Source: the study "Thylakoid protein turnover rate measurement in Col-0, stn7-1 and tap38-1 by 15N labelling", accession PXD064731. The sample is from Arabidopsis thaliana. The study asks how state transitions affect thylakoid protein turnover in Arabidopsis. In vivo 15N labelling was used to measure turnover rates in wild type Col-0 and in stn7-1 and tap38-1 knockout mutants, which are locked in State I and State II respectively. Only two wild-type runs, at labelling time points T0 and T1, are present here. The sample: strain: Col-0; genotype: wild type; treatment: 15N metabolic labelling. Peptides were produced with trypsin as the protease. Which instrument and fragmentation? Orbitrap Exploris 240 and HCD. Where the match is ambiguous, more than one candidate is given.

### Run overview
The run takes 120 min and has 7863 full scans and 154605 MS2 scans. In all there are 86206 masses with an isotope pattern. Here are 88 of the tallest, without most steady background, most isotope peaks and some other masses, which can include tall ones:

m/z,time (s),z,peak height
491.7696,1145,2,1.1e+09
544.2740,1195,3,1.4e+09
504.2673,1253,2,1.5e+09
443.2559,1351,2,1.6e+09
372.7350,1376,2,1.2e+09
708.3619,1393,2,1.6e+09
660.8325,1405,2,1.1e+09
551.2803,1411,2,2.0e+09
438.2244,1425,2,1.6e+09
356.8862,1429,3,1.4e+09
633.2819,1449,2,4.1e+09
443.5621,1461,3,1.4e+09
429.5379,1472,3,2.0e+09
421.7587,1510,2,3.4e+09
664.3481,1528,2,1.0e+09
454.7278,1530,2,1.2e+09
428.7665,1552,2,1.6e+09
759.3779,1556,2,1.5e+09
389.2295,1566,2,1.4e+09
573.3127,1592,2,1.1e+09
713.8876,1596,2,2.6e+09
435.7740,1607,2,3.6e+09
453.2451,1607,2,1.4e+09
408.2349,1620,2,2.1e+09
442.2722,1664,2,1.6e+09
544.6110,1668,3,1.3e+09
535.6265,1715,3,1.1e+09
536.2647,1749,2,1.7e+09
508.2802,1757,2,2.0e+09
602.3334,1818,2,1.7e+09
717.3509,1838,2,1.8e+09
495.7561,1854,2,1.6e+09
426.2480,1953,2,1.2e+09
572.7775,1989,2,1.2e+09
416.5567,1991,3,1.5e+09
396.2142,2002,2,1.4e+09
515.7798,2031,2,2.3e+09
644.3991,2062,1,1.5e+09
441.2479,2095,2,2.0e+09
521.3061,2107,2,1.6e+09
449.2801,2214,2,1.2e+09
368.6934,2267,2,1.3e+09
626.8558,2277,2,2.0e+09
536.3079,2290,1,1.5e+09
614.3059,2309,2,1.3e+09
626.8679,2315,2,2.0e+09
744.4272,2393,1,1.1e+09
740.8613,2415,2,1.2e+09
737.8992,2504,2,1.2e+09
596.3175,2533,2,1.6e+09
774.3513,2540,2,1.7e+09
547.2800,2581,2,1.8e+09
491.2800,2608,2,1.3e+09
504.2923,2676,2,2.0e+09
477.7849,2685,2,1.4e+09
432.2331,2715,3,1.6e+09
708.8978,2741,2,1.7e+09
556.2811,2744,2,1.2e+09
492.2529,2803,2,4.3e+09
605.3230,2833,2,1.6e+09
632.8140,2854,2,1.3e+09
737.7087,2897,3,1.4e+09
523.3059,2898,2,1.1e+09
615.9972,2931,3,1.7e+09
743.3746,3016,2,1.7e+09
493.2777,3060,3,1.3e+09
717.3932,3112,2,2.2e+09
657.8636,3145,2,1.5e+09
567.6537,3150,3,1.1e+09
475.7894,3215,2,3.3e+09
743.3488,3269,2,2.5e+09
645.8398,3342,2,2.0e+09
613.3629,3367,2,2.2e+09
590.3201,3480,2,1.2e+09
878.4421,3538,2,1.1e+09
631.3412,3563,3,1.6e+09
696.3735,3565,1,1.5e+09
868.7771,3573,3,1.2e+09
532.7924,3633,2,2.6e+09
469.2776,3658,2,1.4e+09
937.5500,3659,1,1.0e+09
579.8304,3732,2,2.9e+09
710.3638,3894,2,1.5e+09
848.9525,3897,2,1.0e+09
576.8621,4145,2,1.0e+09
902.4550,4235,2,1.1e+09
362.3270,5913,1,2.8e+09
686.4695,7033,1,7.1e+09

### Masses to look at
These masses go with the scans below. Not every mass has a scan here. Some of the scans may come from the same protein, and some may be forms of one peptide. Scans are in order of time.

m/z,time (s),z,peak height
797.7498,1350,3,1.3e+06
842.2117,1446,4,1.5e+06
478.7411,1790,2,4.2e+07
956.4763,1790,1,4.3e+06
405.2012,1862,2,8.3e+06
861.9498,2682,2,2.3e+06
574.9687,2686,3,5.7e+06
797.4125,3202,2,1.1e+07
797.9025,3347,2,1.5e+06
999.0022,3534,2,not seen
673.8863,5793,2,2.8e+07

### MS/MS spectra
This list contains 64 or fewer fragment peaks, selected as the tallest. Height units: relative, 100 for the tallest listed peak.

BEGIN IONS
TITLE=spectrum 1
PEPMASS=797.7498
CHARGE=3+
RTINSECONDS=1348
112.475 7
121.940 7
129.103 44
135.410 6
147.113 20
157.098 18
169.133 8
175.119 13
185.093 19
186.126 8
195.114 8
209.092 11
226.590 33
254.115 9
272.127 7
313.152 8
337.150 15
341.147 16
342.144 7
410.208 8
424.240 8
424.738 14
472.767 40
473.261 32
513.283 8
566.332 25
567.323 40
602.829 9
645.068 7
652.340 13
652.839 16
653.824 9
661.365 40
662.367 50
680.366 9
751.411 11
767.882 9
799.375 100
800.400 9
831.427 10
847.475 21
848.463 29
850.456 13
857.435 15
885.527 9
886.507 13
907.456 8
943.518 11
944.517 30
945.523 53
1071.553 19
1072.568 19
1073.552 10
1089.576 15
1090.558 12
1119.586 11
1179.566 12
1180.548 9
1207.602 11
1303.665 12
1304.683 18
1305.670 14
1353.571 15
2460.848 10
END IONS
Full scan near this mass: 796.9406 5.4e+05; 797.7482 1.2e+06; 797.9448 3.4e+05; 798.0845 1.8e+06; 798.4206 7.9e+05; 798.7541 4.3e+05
Peptide call: EPQKPVPPSQPSSSPPPSPPPQ(deam)K
Certainty: highly likely
Annotation: y9 (945.523), b6-NH3 (662.367), y1-H2O (129.103), y5 (567.323), y9^2 (473.261), y8 (848.463), y1 (147.113), y13^2 iso1 (652.839), y8^2 (424.738), y13^2 (652.340), y13 (1303.665), y11 (1119.586), b2-H2O (209.092), y7 (751.411), b13^2 (680.366), PPSQ internal (410.208), PSS internal (272.127)

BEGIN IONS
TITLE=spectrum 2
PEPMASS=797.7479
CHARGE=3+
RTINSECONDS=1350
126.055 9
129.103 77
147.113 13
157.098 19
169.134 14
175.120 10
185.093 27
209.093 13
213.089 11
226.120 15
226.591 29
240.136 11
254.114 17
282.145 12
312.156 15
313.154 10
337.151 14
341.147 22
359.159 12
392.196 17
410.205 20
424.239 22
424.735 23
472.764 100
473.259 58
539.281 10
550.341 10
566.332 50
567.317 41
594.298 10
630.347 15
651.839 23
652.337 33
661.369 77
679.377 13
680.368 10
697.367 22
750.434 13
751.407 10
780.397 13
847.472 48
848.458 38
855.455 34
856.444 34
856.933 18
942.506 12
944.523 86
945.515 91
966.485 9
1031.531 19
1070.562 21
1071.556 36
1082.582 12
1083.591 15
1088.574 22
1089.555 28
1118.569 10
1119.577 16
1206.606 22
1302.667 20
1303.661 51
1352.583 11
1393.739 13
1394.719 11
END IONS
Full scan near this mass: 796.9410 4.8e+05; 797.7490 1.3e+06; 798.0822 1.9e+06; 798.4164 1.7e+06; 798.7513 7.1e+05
The same precursor as scan 1 and at about the same time. The peaks in common include scan 1's y7, y8, y8^2, y9, y9^2, y11, y13 and y13^2.
Peptide call: EPQKPVPPSQPSSSPPPSPPPQ(deam)K
Certainty: highly likely
Annotation: y9 (945.515), b6-H2O (661.369), y1-H2O (129.103), y9^2 (473.259), y13 (1303.661), y5 (567.317), y8 (848.458), b10-NH3 (1071.556), y13^2 (652.337), PS internal (185.093), y8^2 (424.735), y12 (1206.606), b10 (1088.574), b10-H2O (1070.562), PPSQ internal (410.205), PS-CO internal (157.098), y17^2 (856.933), y11 (1119.577), PQ internal (226.120), b3-H2O (337.151), y1 (147.113), b6 (679.377), b2-H2O (209.093), b9-H2O (942.506), b5-NH3^2 (282.145), PSSS internal (359.159), y7 (751.407), PSQ internal (313.154), PQKPV internal (550.341)

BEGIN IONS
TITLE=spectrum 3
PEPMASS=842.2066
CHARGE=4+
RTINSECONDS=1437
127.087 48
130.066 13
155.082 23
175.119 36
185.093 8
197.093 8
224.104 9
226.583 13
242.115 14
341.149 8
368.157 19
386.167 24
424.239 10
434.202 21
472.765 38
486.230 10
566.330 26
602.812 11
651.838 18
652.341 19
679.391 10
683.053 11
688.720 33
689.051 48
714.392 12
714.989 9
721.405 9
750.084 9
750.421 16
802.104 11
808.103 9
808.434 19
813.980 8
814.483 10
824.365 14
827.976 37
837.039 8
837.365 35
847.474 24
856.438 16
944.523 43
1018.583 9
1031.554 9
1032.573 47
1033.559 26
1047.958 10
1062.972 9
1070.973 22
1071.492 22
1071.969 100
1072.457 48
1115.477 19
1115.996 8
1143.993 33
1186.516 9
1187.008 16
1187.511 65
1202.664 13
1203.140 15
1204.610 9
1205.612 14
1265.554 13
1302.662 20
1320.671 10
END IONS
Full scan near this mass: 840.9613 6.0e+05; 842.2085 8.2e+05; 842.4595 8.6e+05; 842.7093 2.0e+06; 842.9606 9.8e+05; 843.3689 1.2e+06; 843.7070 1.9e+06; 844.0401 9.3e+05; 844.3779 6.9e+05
Peptide call: RPSAPPTLREPQKPVPPSQPSSSPPPSPPPQK
Certainty: highly likely
Annotation: b19^3 iso1 (689.051), b19^2 (1032.573), y9 (944.523), y9^2 (472.765), b15^2 (827.976), b19^3 (688.720), y5 (566.330), y8 (847.474), y13 (1302.662), y13^2 iso1 (652.341), b23^3 iso1 (808.434), y13^2 (651.838), y17^2 (856.438), y7 (750.421), b23-NH3^2 (1203.140), y12 (1205.612), b11 (1202.664), y8^2 (424.239), b21^3 (750.084), y10 (1031.554), b23^3 (808.103), b13-NH3^2 (721.405)

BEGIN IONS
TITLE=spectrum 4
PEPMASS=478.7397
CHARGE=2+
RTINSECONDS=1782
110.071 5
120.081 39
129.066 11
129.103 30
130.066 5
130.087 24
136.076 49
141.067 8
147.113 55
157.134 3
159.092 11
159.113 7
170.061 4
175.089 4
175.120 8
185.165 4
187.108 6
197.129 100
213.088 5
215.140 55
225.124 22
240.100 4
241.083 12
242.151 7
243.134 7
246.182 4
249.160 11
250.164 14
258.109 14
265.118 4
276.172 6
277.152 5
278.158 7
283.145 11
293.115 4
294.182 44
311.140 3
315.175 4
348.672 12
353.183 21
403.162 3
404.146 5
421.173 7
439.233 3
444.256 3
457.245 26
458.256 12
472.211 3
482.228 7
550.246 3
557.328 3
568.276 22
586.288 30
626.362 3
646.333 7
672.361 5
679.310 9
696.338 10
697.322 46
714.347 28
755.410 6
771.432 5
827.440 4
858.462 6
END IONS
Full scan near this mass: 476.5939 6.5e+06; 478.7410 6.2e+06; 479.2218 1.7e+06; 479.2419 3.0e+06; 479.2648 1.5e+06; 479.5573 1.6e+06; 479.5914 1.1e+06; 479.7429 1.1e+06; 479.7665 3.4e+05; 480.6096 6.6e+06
Peptide call: ELQEYFK
Certainty: almost certain
Annotation: a2 (215.140), y1 (147.113), Y immonium (136.076), y5-NH3 (697.322), y2 (294.182), F immonium (120.081), y1-H2O (129.103), y4 (586.288), y5 (714.347), y3 (457.245), y1-NH3 (130.087), y4-H2O (568.276), b2-H2O (225.124), b3-H2O (353.183), QE internal (258.109), y5-H2O^2 (348.672), YF-CO internal (283.145), y5-H2O (696.338), b4-H2O (482.228), QEY internal (421.173), LQ internal (242.151), b2 (243.134), y2-H2O (276.172), y2-NH3 (277.152), EY internal (293.115), EY-CO internal (265.118), y6 (827.440), QE-H2O internal (240.100), y3-H2O (439.233), QEY-H2O internal (403.162), YF internal (311.140)

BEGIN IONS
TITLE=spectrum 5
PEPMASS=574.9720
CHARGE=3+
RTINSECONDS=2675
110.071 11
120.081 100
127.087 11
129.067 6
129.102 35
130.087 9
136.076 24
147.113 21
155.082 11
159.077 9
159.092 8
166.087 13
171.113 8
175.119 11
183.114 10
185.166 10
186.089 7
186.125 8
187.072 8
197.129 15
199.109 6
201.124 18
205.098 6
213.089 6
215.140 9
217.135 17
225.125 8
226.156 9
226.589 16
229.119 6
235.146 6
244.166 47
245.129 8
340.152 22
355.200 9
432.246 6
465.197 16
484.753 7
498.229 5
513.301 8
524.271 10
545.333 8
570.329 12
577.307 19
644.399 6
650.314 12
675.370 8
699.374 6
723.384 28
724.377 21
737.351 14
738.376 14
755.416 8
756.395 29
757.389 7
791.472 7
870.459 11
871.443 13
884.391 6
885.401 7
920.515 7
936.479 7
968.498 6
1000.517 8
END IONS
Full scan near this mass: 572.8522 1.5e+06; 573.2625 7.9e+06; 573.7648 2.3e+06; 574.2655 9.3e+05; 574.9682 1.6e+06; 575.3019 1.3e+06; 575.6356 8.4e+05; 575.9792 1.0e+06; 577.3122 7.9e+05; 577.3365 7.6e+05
Peptide call: KLEAAGQGPFFGFQ(deam)PK
Certainty: more likely than not
Alternatives: KLEAAGQ(deam)GPFFGFQPK (less likely)
Annotation for the leading candidate: F immonium (120.081), y2 (244.166), y1-H2O (129.102), y1 (147.113), y6 (724.377), y5 (577.307), b8-NH3 (738.376), y7 (871.443), b6 (570.329), y3-H2O (355.200), y1-NH3 (130.087), y2-H2O (226.156), b8 (755.416), b5 (513.301), y8^2 (484.753), y8 (968.498)

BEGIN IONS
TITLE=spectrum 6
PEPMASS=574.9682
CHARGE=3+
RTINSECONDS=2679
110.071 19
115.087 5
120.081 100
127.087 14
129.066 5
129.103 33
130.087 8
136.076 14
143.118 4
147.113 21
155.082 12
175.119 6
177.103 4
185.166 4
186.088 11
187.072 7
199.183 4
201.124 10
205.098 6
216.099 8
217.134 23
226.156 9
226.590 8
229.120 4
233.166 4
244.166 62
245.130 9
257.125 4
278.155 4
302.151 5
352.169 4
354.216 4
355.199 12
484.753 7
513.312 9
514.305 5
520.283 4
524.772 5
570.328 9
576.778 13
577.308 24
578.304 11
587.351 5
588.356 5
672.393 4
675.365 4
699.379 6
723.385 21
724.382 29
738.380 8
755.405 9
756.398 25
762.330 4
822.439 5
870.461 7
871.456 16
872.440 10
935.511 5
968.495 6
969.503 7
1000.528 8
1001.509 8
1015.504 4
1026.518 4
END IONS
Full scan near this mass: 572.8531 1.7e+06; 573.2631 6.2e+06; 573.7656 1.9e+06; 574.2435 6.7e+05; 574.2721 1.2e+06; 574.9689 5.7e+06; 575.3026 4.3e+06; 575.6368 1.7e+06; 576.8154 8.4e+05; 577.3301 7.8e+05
Peptide call: KLEAAGQGPFFGFQ(deam)PK
Certainty: more likely than not
Annotation: F immonium (120.081), y2 (244.166), y1-H2O (129.103), y6 (724.382), y5 (577.308), y1 (147.113), y7 (871.456), y3-H2O (355.199), y2-H2O (226.156), b8 (755.405), b5 (513.312), b6 (570.328), y1-NH3 (130.087), b8-NH3 (738.380), y8 iso1 (969.503), y8^2 (484.753), y8 (968.495), GPF internal (302.151), y4 (520.283), FFG internal (352.169), AGQ internal (257.125)

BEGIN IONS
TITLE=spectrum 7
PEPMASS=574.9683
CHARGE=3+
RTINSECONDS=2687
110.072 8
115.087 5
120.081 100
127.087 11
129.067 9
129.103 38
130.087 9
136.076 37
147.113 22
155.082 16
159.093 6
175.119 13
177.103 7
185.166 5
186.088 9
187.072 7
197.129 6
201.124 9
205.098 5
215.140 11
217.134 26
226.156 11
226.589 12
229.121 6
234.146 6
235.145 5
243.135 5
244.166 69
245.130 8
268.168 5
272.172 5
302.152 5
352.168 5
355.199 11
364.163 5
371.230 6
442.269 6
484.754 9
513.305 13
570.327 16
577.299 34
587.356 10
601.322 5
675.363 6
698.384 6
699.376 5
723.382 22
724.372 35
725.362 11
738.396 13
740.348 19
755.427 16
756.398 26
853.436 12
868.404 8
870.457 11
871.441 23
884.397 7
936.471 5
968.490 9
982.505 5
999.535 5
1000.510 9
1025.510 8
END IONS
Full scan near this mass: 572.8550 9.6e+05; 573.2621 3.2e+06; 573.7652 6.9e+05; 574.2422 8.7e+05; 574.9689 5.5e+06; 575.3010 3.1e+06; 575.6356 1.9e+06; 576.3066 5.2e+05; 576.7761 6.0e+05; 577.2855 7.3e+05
Peptide call: KLEAAGQGPFFGFQ(deam)PK
Certainty: highly likely
Annotation: F immonium (120.081), y2 (244.166), y1-H2O (129.103), y6 (724.372), y5 (577.299), PF-CO internal (217.134), y7 (871.441), y1 (147.113), GP internal (155.082), b6 (570.327), b5 (513.305), y2-H2O (226.156), LE-CO internal (215.140), GP-CO internal (127.087), y3-H2O (355.199), AG internal (129.067), GQ internal (186.088), y8^2 (484.754), y8 (968.490), y1-NH3 (130.087), y9 (1025.510), PF internal (245.130), FG-CO internal (177.103), b4 (442.269), b7 (698.384), b3 (371.230), b10 (999.535), FG internal (205.098), LE internal (243.135), b10-NH3 (982.505), FFG internal (352.168), GPF internal (302.152)

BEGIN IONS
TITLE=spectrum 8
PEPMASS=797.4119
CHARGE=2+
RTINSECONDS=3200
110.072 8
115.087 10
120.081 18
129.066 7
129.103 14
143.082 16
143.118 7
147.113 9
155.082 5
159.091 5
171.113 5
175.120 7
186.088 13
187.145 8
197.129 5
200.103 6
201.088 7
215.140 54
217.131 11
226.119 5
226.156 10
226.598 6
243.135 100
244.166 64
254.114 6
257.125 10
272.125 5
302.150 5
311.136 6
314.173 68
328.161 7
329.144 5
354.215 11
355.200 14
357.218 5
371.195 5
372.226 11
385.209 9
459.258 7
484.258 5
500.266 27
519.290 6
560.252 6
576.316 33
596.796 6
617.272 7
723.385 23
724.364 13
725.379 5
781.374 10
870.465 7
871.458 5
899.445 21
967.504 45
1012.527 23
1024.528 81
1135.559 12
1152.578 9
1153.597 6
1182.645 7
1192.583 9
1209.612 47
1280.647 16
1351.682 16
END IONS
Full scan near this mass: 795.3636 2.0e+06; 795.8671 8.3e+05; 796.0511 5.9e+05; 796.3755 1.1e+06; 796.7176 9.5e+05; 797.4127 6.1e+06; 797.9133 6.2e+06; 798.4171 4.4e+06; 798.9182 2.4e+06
Peptide call: LEAAGQGPFFGFQPK
Certainty: almost certain
Annotation: b2 (243.135), y9 (1024.528), b3 (314.173), y2 (244.166), a2 (215.140), y11 (1209.612), y8 (967.504), y5 (576.316), y6 (723.385), F immonium (120.081), y12 (1280.647), y13 (1351.682), AA internal (143.082), y3-NH3 (355.200), y1-H2O (129.103), b8 (724.364), GQ internal (186.088), y10-NH3 (1135.559), y3 (372.226), y3-H2O (354.215), AGQ internal (257.125), AA-CO internal (115.087), y2-H2O (226.156), y1 (147.113), b4 (385.209), y10 (1152.578), y11-NH3 (1192.583), AAGQ internal (328.161), EA internal (201.088), AG internal (129.066), y4 (519.290), y11-NH3^2 (596.796), AAG internal (200.103), EAA-H2O internal (254.114), GP internal (155.082), y8^2 (484.258), QP internal (226.119), EAAG internal (329.144), GPF internal (302.150), EAA internal (272.125)

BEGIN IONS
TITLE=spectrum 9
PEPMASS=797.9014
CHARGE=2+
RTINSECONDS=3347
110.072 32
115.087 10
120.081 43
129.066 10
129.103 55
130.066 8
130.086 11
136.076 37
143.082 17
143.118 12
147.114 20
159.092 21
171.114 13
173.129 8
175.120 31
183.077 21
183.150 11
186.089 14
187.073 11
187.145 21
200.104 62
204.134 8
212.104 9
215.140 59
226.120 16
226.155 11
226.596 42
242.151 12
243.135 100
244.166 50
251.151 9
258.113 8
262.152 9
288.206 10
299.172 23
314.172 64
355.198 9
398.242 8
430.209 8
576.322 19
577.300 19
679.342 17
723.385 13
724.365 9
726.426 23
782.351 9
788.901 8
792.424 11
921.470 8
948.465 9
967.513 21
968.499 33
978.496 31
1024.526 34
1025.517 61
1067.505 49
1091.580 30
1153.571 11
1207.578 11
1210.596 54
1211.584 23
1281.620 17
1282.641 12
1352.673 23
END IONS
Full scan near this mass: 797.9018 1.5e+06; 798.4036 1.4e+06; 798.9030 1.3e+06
Peptide call: LEAAGQ(deam)GPFFGFQPK
Certainty: about even
Alternatives: LEAAGQGPFFGFQ(deam)PK (about even)
Annotation for the leading candidate: b2 (243.135), b3 (314.172), AAG internal (200.104), a2 (215.140), y1-H2O (129.103), y11 (1210.596), y2 (244.166), F immonium (120.081), y9 (1024.526), y13 (1352.673), y8 (967.513), y1 (147.114), y5 (576.322), y12 (1281.620), y6 (723.385), y10 (1153.571), y2-H2O (226.155), y1-NH3 (130.086), y3-NH3 (355.198), precursor-H2O^2 (788.901), GFQP internal (430.209)

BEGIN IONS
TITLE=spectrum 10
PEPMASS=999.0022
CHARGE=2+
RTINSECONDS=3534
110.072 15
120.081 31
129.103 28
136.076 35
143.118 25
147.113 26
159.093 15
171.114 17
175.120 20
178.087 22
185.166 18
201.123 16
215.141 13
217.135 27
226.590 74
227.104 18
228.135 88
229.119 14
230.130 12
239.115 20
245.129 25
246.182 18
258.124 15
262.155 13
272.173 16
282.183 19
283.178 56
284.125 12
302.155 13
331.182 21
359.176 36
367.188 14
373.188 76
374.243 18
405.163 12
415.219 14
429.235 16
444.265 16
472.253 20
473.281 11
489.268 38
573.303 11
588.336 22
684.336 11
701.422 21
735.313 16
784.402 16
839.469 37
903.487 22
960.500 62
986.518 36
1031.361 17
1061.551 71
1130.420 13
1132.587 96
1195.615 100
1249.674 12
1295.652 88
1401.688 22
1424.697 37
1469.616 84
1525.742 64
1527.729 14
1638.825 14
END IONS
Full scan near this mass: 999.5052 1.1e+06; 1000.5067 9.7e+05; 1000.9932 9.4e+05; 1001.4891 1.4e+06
Peptide call: AVGMLTEYATGSDLVDQVK
Certainty: almost certain
Annotation: y11 (1132.587), b3 (228.135), y12 (1295.652), y10 (1061.551), y14 (1525.742), y9 (960.500), y4 (489.268), y13 (1424.697), b4 (359.176), Y immonium (136.076), y1-H2O (129.103), y1 (147.113), a2 (143.118), y5 (588.336), y8 (903.487), y6 (701.422), a4 (331.182), y3 (374.243), y2 (246.182), b2 (171.114), DL-CO internal (201.123), SDLV internal (415.219), DL internal (229.119), y15 (1638.825), GML internal (302.155), LT internal (215.141), b6 (573.303), b7-H2O (684.336)

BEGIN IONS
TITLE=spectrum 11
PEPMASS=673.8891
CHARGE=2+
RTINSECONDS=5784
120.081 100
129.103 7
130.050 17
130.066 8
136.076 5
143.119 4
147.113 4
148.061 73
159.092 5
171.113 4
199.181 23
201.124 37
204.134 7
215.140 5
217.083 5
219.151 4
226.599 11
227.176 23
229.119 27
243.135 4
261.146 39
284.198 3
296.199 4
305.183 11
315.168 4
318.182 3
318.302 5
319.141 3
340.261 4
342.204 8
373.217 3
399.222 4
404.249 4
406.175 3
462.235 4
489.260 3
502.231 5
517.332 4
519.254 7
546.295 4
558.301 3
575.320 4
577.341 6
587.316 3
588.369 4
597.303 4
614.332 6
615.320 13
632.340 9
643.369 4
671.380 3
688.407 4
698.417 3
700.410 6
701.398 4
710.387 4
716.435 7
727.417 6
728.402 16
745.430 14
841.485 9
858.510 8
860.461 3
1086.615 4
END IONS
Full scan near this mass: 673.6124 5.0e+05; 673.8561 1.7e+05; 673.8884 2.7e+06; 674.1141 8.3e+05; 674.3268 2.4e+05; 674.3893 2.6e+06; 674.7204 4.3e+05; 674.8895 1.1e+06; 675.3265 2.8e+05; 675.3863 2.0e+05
Peptide call: ILLSNFGILDLE
Certainty: almost certain
Annotation: F immonium (120.081), y1 (148.061), y2 (261.146), LS internal (201.124), LD internal (229.119), b2 (227.176), a2 (199.181), y1-H2O (130.050), b7-NH3 (728.402), b7 (745.430), b8-NH3 (841.485), ILD internal (342.204), b8 (858.510), b7-H2O (727.417), b3 (340.261), GI-CO internal (143.119), b6 (688.407), GILD internal (399.222), LSNF internal (462.235), GI internal (171.113), b10 (1086.615), LSN internal (315.168), y2-H2O (243.135), SNFG internal (406.175), NFG internal (319.141), FGI internal (318.182), GIL internal (284.198), y4 (489.260), b6-NH3 (671.380)

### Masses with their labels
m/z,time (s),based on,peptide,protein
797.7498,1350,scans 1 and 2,EPQKPVPPSQPSSSPPPSPPPQ(deam)K,OHP2
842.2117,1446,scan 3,RPSAPPTLREPQKPVPPSQPSSSPPPSPPPQK,OHP2
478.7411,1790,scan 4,ELQEYFK,OHP2
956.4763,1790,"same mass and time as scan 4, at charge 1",ELQEYFK,OHP2
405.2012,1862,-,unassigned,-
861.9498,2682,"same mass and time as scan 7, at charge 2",KLEAAGQGPFFGFQ(deam)PK,OHP2
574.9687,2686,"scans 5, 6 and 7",KLEAAGQGPFFGFQ(deam)PK,OHP2
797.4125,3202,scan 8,LEAAGQGPFFGFQPK,OHP2
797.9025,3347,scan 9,LEAAGQ(deam)GPFFGFQPK (site uncertain),OHP2
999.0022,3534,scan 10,AVGMLTEYATGSDLVDQVK,OHP2
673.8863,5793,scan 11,ILLSNFGILDLE,OHP2

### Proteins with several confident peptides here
- Scans 1, 2, 3, 4, 5, 7, 8, 9, 10 and 11: 7 peptides of Light-harvesting complex-like protein OHP2, chloroplastic (OHP2, Q9FEC1). These scans cover residues 52-83, 104-110, 113-128 and 142-172 of its 172 residues. Scan 6 may belong here too.